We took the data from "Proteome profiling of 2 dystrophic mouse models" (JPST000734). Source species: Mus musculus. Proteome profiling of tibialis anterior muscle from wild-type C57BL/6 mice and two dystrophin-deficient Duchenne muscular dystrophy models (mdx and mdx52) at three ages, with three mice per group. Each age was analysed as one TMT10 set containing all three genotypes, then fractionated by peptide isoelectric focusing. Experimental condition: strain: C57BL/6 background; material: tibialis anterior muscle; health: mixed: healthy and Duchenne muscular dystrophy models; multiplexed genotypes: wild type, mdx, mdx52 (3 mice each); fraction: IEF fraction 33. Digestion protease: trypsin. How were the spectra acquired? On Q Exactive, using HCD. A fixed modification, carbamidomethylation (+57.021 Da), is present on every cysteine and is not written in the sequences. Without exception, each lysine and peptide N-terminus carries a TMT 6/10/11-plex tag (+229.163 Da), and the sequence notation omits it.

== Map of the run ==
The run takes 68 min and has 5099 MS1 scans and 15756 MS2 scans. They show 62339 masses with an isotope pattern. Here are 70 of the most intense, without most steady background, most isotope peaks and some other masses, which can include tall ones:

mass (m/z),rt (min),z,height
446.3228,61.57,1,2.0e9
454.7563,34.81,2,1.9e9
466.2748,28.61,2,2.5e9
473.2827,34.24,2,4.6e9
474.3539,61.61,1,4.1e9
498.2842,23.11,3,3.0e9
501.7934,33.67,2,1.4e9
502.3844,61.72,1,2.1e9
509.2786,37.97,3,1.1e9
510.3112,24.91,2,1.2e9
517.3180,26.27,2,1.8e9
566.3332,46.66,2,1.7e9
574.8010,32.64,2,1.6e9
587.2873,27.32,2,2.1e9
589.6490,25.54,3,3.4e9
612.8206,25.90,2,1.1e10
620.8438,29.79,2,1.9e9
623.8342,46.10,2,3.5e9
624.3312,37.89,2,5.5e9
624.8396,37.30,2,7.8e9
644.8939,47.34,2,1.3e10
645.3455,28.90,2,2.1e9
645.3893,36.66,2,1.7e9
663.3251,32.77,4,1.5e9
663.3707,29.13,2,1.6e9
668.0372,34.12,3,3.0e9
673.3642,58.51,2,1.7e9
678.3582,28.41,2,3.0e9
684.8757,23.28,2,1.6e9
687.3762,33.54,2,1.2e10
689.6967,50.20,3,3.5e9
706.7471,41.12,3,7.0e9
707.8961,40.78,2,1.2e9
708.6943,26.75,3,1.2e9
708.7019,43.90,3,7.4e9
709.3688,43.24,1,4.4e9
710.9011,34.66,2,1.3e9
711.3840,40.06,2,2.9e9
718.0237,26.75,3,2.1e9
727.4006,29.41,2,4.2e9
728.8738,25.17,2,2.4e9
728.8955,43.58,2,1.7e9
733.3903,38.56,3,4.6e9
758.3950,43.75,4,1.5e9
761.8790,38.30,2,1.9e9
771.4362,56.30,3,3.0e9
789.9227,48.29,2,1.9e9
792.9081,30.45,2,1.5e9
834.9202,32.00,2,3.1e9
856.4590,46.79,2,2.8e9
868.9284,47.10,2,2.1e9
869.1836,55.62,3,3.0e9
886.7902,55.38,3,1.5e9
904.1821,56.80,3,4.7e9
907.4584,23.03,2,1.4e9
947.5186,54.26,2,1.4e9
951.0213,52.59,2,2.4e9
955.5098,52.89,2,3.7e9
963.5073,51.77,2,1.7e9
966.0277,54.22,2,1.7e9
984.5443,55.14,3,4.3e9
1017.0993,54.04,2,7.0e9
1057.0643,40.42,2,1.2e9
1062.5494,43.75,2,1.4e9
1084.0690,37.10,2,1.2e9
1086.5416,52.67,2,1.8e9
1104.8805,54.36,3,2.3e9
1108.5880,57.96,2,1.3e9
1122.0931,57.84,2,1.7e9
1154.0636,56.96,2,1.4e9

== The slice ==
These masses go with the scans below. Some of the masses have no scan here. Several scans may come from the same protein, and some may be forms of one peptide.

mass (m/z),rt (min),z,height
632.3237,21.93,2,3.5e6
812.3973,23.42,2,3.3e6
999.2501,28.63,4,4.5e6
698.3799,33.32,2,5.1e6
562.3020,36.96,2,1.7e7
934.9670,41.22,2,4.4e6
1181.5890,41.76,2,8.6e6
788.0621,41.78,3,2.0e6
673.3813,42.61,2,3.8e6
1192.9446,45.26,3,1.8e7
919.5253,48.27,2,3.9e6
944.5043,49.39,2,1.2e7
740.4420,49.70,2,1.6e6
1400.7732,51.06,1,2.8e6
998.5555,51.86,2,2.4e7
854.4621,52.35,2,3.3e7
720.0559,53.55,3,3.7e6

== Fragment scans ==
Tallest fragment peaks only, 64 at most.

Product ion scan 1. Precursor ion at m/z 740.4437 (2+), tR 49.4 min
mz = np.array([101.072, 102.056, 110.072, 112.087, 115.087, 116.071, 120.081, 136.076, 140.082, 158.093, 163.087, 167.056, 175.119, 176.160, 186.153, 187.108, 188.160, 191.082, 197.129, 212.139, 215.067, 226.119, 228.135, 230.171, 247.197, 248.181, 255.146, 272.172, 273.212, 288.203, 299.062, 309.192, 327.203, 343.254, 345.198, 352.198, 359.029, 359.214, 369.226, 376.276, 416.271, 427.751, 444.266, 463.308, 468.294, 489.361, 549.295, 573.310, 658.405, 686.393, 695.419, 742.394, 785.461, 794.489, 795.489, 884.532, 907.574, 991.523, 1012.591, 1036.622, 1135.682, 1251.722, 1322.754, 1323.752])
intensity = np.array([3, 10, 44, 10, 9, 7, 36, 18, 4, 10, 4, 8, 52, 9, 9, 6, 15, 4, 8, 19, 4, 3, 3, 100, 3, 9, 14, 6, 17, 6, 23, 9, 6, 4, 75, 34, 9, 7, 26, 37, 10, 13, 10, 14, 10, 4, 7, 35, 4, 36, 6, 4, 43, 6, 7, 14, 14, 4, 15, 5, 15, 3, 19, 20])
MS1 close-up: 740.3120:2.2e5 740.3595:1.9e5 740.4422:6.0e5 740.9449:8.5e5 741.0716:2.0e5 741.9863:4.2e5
Peak identities: 175.119: y1; 272.172: y2; 369.226: y3; 468.294: y4; 695.419: y6; 794.489: y7; 907.574: y8; 1036.622: y9; 1135.682: y10; 345.198: b1; 444.266: b2; 573.310: b3; 686.393: b4; 785.461: b5; 884.532: b6; 1012.591: b7; 158.093: y1-NH3; 255.146: y2-NH3; 352.198: y3-NH3; 416.271: a2; 197.129: internal VP; 228.135: internal VQ; 327.203: internal VVQ; 101.072: Imm-Q; 102.056: Imm-E; 112.087: Imm-R-NH3; 230.171: cleaved tag
Proposed peptides: {"DVELVVQVPPR": 0.99}
Protein: Hemicentin-2 (Hmcn2, A2AJ76)

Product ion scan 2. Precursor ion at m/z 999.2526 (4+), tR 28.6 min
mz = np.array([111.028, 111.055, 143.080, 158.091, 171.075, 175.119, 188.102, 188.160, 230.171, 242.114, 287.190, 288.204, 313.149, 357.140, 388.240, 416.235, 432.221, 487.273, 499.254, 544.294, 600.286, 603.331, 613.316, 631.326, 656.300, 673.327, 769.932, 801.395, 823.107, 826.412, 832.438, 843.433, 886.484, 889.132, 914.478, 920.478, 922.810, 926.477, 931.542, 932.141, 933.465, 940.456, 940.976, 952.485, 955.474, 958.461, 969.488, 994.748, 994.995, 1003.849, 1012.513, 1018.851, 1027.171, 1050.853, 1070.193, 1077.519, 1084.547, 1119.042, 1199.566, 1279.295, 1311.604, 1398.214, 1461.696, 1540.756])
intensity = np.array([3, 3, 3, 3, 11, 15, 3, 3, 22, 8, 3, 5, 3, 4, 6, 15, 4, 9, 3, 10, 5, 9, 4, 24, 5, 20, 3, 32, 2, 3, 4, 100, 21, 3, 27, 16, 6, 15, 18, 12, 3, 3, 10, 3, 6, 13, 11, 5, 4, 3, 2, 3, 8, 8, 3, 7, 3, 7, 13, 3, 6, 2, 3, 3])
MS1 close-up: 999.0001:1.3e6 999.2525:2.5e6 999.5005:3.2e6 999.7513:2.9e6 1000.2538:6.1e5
Peak identities: 175.119: y1; 432.221: y4; 673.327: y7; 843.433: y9; 1540.756: y28^2+; 287.190: b1; 416.235: b2; 487.273: b3; 544.294: b4; 631.326: b5; 801.395: b7; 914.478: b8; 1084.547: b10; 769.932: b12^2+; 920.478: b15^2+; 158.091: y1-NH3; 656.300: y7-NH3; 826.412: y9-NH3; 940.456: y10-NH3; 1398.214: y25-H2O^2+; 613.316: b5-H2O; 388.240: a2; 603.331: a5; 886.484: a8; 994.748: precursor-H2O^4+; 994.995: precursor-NH3^4+; 143.080: internal AA; 171.075: internal P(ox)G; 242.114: internal GSP; 313.149: internal P(ox)GAA; 357.140: internal DGSP; 230.171: cleaved tag
Proposed peptides: {"GEAGSP(ox)GIP(ox)GPKGEDGKDGSPGEP(ox)GANGLP(ox)GAAGER": 0.20, "GEAGSP(ox)GIP(ox)GPKGEDGKDGSP(ox)GEPGANGLP(ox)GAAGER": 0.20}
The peaks do not settle the modification site.
Protein: Collagen alpha-1(III) chain (Col3a1, P08121), if the peptide is right

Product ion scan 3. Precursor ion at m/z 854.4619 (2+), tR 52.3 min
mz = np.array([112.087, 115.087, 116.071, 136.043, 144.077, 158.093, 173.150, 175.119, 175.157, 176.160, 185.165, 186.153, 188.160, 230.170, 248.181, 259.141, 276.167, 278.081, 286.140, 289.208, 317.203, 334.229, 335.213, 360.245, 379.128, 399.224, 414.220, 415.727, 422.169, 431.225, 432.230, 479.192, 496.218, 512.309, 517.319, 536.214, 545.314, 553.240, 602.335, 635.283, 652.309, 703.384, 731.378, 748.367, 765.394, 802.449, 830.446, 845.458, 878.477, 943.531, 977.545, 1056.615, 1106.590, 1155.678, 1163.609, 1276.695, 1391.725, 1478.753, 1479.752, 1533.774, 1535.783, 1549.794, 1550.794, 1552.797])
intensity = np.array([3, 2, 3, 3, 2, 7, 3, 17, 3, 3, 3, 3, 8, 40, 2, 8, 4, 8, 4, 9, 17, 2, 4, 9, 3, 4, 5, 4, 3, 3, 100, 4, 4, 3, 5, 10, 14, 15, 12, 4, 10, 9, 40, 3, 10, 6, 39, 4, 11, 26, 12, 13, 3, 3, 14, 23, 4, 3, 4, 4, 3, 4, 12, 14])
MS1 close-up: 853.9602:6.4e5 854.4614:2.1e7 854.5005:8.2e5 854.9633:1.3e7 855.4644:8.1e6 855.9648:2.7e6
Peak identities: 175.119: y1; 276.167: y2; 496.218: y4; 553.240: y5; 652.309: y6; 765.394: y7; 878.477: y8; 977.545: y9; 1106.590: y10; 1163.609: y11; 1276.695: y12; 1391.725: y13; 317.203: b1; 432.230: b2; 545.314: b3; 602.335: b4; 731.378: b5; 830.446: b6; 943.531: b7; 1056.615: b8; 1155.678: b9; 158.093: y1-NH3; 259.141: y2-NH3; 422.169: y3-NH3; 479.192: y4-NH3; 536.214: y5-NH3; 635.283: y6-NH3; 748.367: y7-NH3; 431.225: y8-NH3^2+; 414.220: b2-H2O; 289.208: a1; 517.319: a3; 703.384: a5; 802.449: a6; 845.458: precursor-H2O^2+; 278.081: internal GGM(diox); 286.140: internal DIG; 379.128: internal GGM(diox)T; 399.224: internal IGEV; 112.087: Imm-R-NH3; 230.170: cleaved tag
Proposed peptides: {"SDIGEVILVGGM(diox)TR": 0.90}
Protein: Stress-70 protein, mitochondrial (Hspa9, P38647)

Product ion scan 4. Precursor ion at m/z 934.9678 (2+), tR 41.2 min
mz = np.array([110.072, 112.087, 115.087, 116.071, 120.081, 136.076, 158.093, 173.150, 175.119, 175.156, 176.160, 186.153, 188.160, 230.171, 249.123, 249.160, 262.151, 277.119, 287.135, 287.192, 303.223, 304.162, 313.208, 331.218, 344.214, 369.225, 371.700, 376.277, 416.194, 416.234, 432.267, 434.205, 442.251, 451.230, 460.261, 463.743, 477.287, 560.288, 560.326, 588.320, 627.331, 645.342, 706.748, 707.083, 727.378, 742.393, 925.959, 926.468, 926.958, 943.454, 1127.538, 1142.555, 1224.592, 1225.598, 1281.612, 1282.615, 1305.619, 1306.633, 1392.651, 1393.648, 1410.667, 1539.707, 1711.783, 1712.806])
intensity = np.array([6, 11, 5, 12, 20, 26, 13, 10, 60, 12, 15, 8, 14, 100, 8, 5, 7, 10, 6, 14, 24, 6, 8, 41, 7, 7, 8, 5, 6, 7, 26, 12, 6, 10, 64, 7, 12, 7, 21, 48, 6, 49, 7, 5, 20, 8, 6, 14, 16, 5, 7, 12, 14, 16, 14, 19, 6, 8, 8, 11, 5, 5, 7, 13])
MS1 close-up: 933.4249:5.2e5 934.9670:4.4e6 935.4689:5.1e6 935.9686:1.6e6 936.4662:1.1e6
Peak identities: 175.119: y1; 304.162: y2; 451.230: y3; 727.378: y5; 943.454: y7; 1127.538: y9; 1224.592: y10; 1281.612: y11; 331.218: b1; 460.261: b2; 588.320: b3; 645.342: b4; 742.393: b5; 1142.555: b9; 1305.619: b10; 158.093: y1-NH3; 287.135: y2-NH3; 434.205: y3-NH3; 1392.651: y12-NH3; 442.251: b2-H2O; 627.331: b4-H2O; 303.223: a1; 432.267: a2; 560.326: a3; 925.959: precursor-H2O^2+; 249.123: internal FE-CO; 277.119: internal FE; 112.087: Imm-R-NH3; 120.081: Imm-F; 136.076: Imm-Y; 230.171: cleaved tag; 926.468: precursor-H2O^2+ isotope; 1225.598: y10 isotope; 1282.615: y11 isotope; 1306.633: b10 isotope; 1393.648: y12-NH3 isotope
Proposed peptides: {"TEQGPPSSEYIFER": 0.99}
Protein: Ornithine aminotransferase, mitochondrial (Oat, P29758)

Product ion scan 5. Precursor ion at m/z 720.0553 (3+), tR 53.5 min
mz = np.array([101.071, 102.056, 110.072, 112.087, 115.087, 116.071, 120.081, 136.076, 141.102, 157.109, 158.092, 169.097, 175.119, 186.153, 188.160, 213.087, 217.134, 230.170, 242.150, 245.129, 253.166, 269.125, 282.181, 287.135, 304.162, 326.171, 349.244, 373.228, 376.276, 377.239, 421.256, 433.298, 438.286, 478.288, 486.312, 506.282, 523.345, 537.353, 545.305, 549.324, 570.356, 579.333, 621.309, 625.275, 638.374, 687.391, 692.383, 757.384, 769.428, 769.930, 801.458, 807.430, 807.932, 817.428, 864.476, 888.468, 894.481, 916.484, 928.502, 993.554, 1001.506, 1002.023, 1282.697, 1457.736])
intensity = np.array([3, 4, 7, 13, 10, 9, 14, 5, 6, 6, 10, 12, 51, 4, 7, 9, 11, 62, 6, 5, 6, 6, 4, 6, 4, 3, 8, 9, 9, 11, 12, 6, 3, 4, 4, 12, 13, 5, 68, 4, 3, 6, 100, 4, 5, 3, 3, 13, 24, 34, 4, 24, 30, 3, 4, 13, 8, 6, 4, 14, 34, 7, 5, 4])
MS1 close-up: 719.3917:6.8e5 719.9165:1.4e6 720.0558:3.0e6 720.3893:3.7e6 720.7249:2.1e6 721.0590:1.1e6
Peak identities: 175.119: y1; 304.162: y2; 545.305: y4; 757.384: y6; 1001.506: y8; 769.428: y13^2+; 377.239: b1; 506.282: b2; 621.309: b3; 817.428: b5; 888.468: b6; 579.333: b8^2+; 807.430: b12^2+; 157.109: y1-H2O; 158.092: y1-NH3; 287.135: y2-NH3; 692.383: b10-H2O^2+; 349.244: a1; 478.288: a2; 141.102: internal PA-CO; 169.097: internal PA; 213.087: internal PD; 217.134: internal PF-CO; 242.150: internal LQ; 245.129: internal PF; 282.181: internal PAL; 326.171: internal PDL; 438.286: internal PALR; 101.071: Imm-Q; 102.056: Imm-E; 112.087: Imm-R-NH3; 120.081: Imm-F; 230.170: cleaved tag; 769.930: y13^2+ isotope; 807.932: b12^2+ isotope
Proposed peptides: {"FEDVPALRPFPDLQER": 0.99}
Protein: AFG2-interacting ribosome maturation factor (Airim, Q499E6)

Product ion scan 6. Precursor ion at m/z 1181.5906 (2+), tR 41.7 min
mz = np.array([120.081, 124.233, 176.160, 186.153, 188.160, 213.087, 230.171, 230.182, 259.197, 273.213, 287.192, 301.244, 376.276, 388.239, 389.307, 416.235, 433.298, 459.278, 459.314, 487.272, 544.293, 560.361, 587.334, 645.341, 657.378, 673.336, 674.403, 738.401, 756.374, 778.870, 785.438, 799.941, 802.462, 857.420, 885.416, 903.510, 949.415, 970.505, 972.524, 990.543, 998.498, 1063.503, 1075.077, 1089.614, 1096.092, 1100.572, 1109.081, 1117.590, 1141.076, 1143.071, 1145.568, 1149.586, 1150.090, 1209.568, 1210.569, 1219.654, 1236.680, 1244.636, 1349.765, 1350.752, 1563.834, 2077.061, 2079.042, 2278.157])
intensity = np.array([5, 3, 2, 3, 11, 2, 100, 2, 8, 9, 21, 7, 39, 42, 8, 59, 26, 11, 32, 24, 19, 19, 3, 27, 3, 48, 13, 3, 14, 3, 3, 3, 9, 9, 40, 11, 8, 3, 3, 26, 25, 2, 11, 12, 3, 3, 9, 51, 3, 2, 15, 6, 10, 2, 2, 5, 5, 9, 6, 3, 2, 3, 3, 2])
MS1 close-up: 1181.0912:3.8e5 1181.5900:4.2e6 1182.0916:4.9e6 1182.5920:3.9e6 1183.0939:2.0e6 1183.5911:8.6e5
Peak identities: 376.276: y1; 738.401: y4; 287.192: b1; 416.235: b2; 487.272: b3; 544.293: b4; 673.336: b5; 949.415: b7; 1209.568: b9; 459.314: y2-CH4SO; 560.361: y3-CH4SO; 674.403: y4-CH4SO; 802.462: y5-CH4SO; 903.510: y6-CH4SO; 990.543: y7-CH4SO; 1089.614: y8-CH4SO; 1236.680: y9-CH4SO; 1349.765: y10-CH4SO; 756.374: b6-CH4SO; 885.416: b7-CH4SO; 998.498: b8-CH4SO; 1145.568: b9-CH4SO; 1244.636: b10-CH4SO; 259.197: a1; 388.239: a2; 459.278: a3; 645.341: a5; 1149.586: precursor-CH4SO^2+; 120.081: Imm-F; 230.171: cleaved tag; 1150.090: precursor-CH4SO^2+ isotope; 1210.569: b9 isotope
Proposed peptides: {"GEAGEM(ox)ELFVSTQNTM(ox)K": 0.99}
Protein: Xanthine dehydrogenase/oxidase (Xdh, Q00519)

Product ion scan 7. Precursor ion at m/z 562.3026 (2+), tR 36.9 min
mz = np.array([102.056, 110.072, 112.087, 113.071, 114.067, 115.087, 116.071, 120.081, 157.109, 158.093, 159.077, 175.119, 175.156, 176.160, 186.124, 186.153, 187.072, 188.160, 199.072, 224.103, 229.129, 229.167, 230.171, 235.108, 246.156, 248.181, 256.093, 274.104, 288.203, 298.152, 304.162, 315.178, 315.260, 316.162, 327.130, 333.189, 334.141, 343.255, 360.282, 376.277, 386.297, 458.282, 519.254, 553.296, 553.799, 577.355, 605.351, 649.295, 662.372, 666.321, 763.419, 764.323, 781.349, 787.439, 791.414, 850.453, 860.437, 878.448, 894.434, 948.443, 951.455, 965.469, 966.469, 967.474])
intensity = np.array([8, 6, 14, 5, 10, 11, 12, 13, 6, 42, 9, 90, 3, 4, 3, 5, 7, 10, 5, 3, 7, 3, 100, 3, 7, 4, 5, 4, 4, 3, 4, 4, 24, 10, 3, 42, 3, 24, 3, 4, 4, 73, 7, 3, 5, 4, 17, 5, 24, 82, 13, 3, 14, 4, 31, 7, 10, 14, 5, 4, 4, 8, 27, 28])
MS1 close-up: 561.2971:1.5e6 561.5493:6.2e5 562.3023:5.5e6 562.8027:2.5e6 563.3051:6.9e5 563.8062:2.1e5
Peak identities: 175.119: y1; 246.156: y2; 333.189: y3; 519.254: y5; 666.321: y6; 781.349: y7; 343.255: b1; 458.282: b2; 605.351: b3; 662.372: b4; 791.414: b5; 878.448: b6; 157.109: y1-H2O; 158.093: y1-NH3; 229.129: y2-NH3; 315.178: y3-H2O; 316.162: y3-NH3; 649.295: y6-NH3; 764.323: y7-NH3; 860.437: b6-H2O; 315.260: a1; 577.355: a3; 763.419: a5; 850.453: a6; 553.296: precursor-H2O^2+; 159.077: internal SA; 187.072: internal GE; 256.093: internal GES-H2O; 274.104: internal GES; 334.141: internal FGE; 102.056: Imm-E; 112.087: Imm-R-NH3; 120.081: Imm-F; 230.171: cleaved tag
Proposed peptides: {"IDFGESAR": 0.99}
Protein: Guanine nucleotide-binding protein G(i) subunit alpha-3 (Gnai3, Q9DC51)

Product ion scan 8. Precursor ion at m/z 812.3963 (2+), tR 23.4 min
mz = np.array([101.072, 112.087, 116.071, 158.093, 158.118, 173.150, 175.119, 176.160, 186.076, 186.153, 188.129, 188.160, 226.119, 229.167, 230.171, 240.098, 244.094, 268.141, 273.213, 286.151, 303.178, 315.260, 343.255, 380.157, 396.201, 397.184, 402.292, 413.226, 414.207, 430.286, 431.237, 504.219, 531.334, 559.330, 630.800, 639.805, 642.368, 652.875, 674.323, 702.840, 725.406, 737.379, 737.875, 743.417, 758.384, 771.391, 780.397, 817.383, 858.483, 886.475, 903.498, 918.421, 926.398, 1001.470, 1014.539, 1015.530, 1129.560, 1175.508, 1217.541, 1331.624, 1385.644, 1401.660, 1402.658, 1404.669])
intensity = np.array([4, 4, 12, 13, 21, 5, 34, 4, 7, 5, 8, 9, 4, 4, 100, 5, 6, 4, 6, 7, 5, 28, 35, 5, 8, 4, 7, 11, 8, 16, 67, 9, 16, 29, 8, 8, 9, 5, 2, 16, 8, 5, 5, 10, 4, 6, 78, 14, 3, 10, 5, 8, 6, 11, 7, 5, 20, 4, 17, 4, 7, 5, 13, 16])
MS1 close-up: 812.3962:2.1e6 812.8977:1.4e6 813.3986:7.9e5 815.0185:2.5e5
Peak identities: 175.119: y1; 303.178: y2; 431.237: y3; 674.323: y5; 817.383: y6; 918.421: y7; 343.255: b1; 430.286: b2; 559.330: b3; 158.093: y1-NH3; 286.151: y2-NH3; 413.226: y3-H2O; 414.207: y3-NH3; 1001.470: y8-CH4SO; 1217.541: y10-CH4SO; 642.368: b4-CH4SO; 743.417: b5-CH4SO; 886.475: b6-CH4SO; 1129.560: b8-CH4SO; 315.260: a1; 402.292: a2; 531.334: a3; 780.397: precursor-CH4SO^2+; 101.072: Imm-Q; 112.087: Imm-R-NH3; 230.171: cleaved tag
Proposed peptides: {"LSEM(ox)TE(me)QDQQR": 0.90}
Protein: Creatine kinase S-type, mitochondrial (Ckmt2, Q6P8J7)

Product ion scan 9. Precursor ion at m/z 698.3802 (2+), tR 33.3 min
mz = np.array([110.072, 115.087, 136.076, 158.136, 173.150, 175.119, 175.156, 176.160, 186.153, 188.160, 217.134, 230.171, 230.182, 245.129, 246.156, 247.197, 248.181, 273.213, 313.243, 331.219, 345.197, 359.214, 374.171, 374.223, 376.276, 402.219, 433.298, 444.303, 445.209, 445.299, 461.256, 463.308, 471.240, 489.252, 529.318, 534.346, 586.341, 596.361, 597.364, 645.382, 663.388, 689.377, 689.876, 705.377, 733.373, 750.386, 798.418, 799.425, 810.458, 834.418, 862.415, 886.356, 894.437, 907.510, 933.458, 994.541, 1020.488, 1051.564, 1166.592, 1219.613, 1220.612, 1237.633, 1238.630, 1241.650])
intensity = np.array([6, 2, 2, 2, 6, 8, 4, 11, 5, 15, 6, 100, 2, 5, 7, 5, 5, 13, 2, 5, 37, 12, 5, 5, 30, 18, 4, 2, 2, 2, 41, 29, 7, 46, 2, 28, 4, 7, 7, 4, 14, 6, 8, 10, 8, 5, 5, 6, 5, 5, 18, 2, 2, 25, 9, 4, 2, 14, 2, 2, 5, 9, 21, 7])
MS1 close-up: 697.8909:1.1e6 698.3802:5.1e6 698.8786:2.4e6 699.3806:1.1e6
Peak identities: 376.276: y1; 463.308: y2; 534.346: y3; 663.388: y4; 810.458: y5; 907.510: y6; 994.541: y7; 1051.564: y8; 345.197: b1; 402.219: b2; 489.252: b3; 733.373: b5; 862.415: b6; 933.458: b7; 1020.488: b8; 445.299: y2-H2O; 645.382: y4-H2O; 471.240: b3-H2O; 374.223: a2; 461.256: a3; 705.377: a5; 834.418: a6; 689.377: precursor-H2O^2+; 217.134: internal PF-CO; 245.129: internal PF; 374.171: internal PFE; 445.209: internal PFEA; 230.171: cleaved tag; 689.876: precursor-H2O^2+ isotope
Proposed peptides: {"DGSPFEASK": 0.99}
Protein: Hemicentin-2 (Hmcn2, A2AJ76)
Further peaks fit a co-eluting peptide: ELGGPDYGK/2 at m/z 697.39, with 433.298: y2; 529.318: b3; 586.341: b4; 596.361: y3; 798.418: b6

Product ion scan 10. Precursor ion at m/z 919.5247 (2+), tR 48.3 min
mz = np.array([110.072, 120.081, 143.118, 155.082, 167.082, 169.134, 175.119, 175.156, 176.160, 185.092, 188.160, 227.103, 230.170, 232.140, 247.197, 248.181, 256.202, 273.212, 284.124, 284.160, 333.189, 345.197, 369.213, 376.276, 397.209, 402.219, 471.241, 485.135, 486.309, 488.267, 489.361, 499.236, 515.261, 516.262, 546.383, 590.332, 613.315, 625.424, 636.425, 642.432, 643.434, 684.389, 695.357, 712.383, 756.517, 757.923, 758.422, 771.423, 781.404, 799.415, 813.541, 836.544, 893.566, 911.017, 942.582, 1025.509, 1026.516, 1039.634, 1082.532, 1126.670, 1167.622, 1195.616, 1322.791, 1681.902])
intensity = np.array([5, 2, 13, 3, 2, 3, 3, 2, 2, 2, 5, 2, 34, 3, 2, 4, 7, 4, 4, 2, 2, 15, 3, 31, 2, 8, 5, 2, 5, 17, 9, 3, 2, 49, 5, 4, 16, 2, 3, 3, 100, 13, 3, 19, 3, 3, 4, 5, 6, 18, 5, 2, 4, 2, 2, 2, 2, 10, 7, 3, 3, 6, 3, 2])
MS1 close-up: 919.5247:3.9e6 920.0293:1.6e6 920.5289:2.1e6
Peak identities: 376.276: y1; 489.361: y2; 546.383: y3; 643.434: y4; 756.517: y5; 813.541: y6; 942.582: y7; 1039.634: y8; 1126.670: y9; 1322.791: y11; 345.197: b1; 402.219: b2; 516.262: b3; 613.315: b4; 712.383: b5; 799.415: b6; 1025.509: b8; 1082.532: b9; 1195.616: b10; 625.424: y4-H2O; 499.236: b3-NH3; 695.357: b5-NH3; 781.404: b6-H2O; 488.267: a3; 684.389: a5; 771.423: a6; 1167.622: a10; 911.017: precursor-NH3^2+; 155.082: internal PG; 167.082: internal SP-H2O; 185.092: internal SP; 227.103: internal PE; 284.124: internal PEG; 284.160: internal PVS; 397.209: internal PEGI; 230.170: cleaved tag; 1026.516: b8 isotope
Proposed peptides: {"DGNPVSPEGIPGLK": 0.99}
Protein: Hemicentin-2 (Hmcn2, A2AJ76)

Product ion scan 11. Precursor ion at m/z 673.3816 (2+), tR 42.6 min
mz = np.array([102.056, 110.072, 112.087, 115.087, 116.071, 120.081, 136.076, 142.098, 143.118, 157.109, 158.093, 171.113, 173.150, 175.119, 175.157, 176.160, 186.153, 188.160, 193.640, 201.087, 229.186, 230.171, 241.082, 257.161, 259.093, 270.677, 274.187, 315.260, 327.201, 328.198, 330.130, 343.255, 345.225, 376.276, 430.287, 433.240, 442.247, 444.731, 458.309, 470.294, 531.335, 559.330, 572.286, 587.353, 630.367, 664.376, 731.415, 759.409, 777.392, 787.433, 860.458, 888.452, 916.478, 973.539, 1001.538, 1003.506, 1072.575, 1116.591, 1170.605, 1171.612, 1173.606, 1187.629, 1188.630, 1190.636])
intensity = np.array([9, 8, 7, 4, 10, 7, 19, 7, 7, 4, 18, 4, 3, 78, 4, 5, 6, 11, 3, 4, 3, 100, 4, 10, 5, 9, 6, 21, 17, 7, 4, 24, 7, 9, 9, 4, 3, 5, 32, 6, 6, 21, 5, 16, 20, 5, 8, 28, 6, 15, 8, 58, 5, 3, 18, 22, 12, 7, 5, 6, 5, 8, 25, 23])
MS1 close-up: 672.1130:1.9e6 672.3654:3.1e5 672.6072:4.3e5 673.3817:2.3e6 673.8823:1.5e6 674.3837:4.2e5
Peak identities: 175.119: y1; 274.187: y2; 345.225: y3; 458.309: y4; 587.353: y5; 787.433: y7; 916.478: y8; 1003.506: y9; 343.255: b1; 430.287: b2; 559.330: b3; 630.367: b4; 759.409: b5; 888.452: b6; 1001.538: b7; 1072.575: b8; 157.109: y1-H2O; 158.093: y1-NH3; 257.161: y2-NH3; 328.198: y3-NH3; 315.260: a1; 531.335: a3; 731.415: a5; 860.458: a6; 973.539: a7; 664.376: precursor-H2O^2+; 143.118: internal AV-CO; 171.113: internal AV; 201.087: internal EA; 241.082: internal EE-H2O; 259.093: internal EE; 330.130: internal EAE; 102.056: Imm-E; 112.087: Imm-R-NH3; 230.171: cleaved tag
Proposed peptides: {"LSEAEELAVR": 0.99}
Protein: Peroxisome assembly protein 26 (Pex26, Q8BGI5)

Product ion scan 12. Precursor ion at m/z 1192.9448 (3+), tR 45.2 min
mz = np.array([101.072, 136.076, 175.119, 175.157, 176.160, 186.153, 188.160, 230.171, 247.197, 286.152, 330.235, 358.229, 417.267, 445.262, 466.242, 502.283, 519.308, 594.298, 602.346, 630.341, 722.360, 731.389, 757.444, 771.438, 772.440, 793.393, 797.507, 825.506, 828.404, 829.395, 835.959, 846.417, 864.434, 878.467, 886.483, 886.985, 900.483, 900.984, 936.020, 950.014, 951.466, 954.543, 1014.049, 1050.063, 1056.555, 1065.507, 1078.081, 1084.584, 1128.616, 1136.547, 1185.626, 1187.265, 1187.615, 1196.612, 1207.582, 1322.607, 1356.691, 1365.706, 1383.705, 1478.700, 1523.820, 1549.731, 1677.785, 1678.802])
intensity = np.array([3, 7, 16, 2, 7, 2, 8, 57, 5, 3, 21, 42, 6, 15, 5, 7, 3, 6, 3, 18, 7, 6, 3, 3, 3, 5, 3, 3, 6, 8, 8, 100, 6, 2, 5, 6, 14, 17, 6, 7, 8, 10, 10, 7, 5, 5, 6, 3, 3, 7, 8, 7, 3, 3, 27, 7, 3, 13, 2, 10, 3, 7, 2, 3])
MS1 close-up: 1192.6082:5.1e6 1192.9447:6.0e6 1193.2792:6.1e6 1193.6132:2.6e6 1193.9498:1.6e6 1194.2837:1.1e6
Peak identities: 175.119: y1; 466.242: y3; 594.298: y4; 722.360: y5; 793.393: y6; 864.434: y7; 951.466: y8; 1065.507: y9; 1136.547: y10; 1207.582: y11; 1322.607: y12; 1478.700: y14; 1549.731: y15; 1677.785: y16; 1196.612: y20^2+; 1365.706: y23^2+; 358.229: b1; 445.262: b2; 502.283: b3; 630.341: b4; 731.389: b5; 846.417: b6; 1056.555: b8; 771.438: b10^2+; 835.959: b11^2+; 900.483: b12^2+; 950.014: b13^2+; 1014.049: b14^2+; 1078.081: b16^2+; 1356.691: b22^2+; 286.152: y2-NH3; 828.404: b6-H2O; 829.395: b6-NH3; 1383.705: b23-NH3^2+; 330.235: a1; 417.267: a2; 602.346: a4; 825.506: internal PLQKE; 954.543: internal PLQKEE; 101.072: Imm-Q; 136.076: Imm-Y; 230.171: cleaved tag; 900.984: b12^2+ isotope; 1678.802: y16 isotope
Proposed peptides: {"QSGQTDPLQKEEVQAGVDAANSAAQQYQR with an M+1 precursor": 0.99}
Protein: Ras GTPase-activating-like protein IQGAP1 (Iqgap1, Q9JKF1)

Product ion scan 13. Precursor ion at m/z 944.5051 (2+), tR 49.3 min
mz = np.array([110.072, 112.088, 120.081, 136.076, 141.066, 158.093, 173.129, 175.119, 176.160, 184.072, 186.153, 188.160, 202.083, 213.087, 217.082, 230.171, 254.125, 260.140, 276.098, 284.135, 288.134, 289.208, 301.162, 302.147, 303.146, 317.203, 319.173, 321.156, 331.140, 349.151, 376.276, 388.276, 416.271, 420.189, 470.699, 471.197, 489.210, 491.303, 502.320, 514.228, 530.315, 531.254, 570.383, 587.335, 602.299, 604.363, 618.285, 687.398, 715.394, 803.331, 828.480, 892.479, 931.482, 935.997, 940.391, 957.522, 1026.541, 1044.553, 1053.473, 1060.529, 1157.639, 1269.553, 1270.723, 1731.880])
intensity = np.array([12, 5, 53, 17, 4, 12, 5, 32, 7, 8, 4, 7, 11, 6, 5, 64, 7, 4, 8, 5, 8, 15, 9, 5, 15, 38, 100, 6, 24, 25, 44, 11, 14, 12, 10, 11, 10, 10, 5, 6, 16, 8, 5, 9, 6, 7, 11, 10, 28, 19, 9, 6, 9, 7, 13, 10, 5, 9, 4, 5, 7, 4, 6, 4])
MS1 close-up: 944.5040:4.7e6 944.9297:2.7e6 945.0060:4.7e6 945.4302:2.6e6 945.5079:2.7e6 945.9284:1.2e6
Peak identities: 175.119: y1; 319.173: y3; 531.254: y5; 618.285: y6; 931.482: y9; 1060.529: y10; 317.203: b1; 416.271: b2; 530.315: b3; 587.335: b4; 715.394: b5; 828.480: b6; 957.522: b7; 1044.553: b8; 1157.639: b9; 1270.723: b10; 158.093: y1-NH3; 301.162: y3-H2O; 302.147: y3-NH3; 514.228: y5-NH3; 1026.541: b8-H2O; 289.208: a1; 388.276: a2; 502.320: a3; 687.398: a5; 935.997: precursor-NH3^2+; 213.087: internal PD; 217.082: internal ES; 112.088: Imm-R-NH3; 230.171: cleaved tag
Proposed peptides: {"SVNGQIESLISPDGSR": 0.99}
Protein: Collagen alpha-1(III) chain (Col3a1, P08121)

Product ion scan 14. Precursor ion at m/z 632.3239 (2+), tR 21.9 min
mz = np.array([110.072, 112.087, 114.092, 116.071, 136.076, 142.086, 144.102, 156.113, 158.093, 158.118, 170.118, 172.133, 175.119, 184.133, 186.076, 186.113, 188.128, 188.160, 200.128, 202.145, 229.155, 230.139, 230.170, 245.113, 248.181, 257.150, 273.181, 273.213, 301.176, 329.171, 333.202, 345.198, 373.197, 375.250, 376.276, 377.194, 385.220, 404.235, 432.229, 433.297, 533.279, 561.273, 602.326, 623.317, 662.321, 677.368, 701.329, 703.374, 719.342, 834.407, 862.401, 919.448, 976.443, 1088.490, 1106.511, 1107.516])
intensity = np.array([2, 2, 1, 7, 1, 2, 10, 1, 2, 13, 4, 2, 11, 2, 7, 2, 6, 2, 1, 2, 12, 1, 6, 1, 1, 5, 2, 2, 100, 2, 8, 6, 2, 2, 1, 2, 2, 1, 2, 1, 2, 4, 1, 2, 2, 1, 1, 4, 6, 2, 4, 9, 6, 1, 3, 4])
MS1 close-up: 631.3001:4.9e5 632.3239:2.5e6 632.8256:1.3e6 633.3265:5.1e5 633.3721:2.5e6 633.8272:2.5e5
Peak identities: 175.119: y1; 602.326: y5; 703.374: y6; 919.448: y8; 345.198: b1; 432.229: b2; 561.273: b3; 662.321: b4; 719.342: b5; 862.401: b6; 976.443: b7; 158.093: y1-NH3; 385.220: y3-NH3; 701.329: b5-H2O; 404.235: a2; 533.279: a3; 834.407: a6; 623.317: precursor-H2O^2+; 112.087: Imm-R-NH3; 230.170: cleaved tag
Proposed peptides: {"DSETGE(me)NIR": 0.90}
Protein: Stress-70 protein, mitochondrial (Hspa9, P38647)

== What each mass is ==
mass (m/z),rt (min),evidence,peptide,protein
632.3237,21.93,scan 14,DSETGE(me)NIR,Hspa9
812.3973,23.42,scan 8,LSEM(ox)TE(me)QDQQR,Ckmt2
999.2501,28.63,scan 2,GEAGSP(ox)GIP(ox)GPKGEDGKDGSPGEP(ox)GANGLP(ox)GAAGER (only a guess),"Col3a1, if the peptide is right"
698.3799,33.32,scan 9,DGSPFEASK,Hmcn2
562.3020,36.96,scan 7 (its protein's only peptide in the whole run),IDFGESAR,Gnai3 (rests on one peptide)
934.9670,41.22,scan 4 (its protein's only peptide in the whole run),TEQGPPSSEYIFER,Oat (rests on one peptide)
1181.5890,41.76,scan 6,GEAGEM(ox)ELFVSTQNTM(ox)K,Xdh
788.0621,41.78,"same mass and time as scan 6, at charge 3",GEAGEM(ox)ELFVSTQNTM(ox)K,Xdh
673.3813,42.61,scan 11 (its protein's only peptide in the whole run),LSEAEELAVR,Pex26 (rests on one peptide)
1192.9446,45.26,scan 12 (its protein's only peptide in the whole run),QSGQTDPLQKEEVQAGVDAANSAAQQYQR with an M+1 precursor,Iqgap1 (rests on one peptide)
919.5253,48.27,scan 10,DGNPVSPEGIPGLK,Hmcn2
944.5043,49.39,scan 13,SVNGQIESLISPDGSR,Col3a1
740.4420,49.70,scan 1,DVELVVQVPPR,Hmcn2
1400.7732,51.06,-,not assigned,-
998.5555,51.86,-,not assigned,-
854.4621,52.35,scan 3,SDIGEVILVGGM(diox)TR,Hspa9
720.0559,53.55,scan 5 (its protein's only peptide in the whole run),FEDVPALRPFPDLQER,Airim (rests on one peptide)

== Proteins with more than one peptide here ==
- Scans 1, 9 and 10: 3 peptides of Hemicentin-2 (Hmcn2, A2AJ76). These scans cover residues 964-974, 2048-2061 and 2612-2620 of its 5100 residues.
- Scans 3 and 14: 2 peptides of Stress-70 protein, mitochondrial (Hspa9, P38647). These scans cover residues 378-391 and 626-634 of its 679 residues.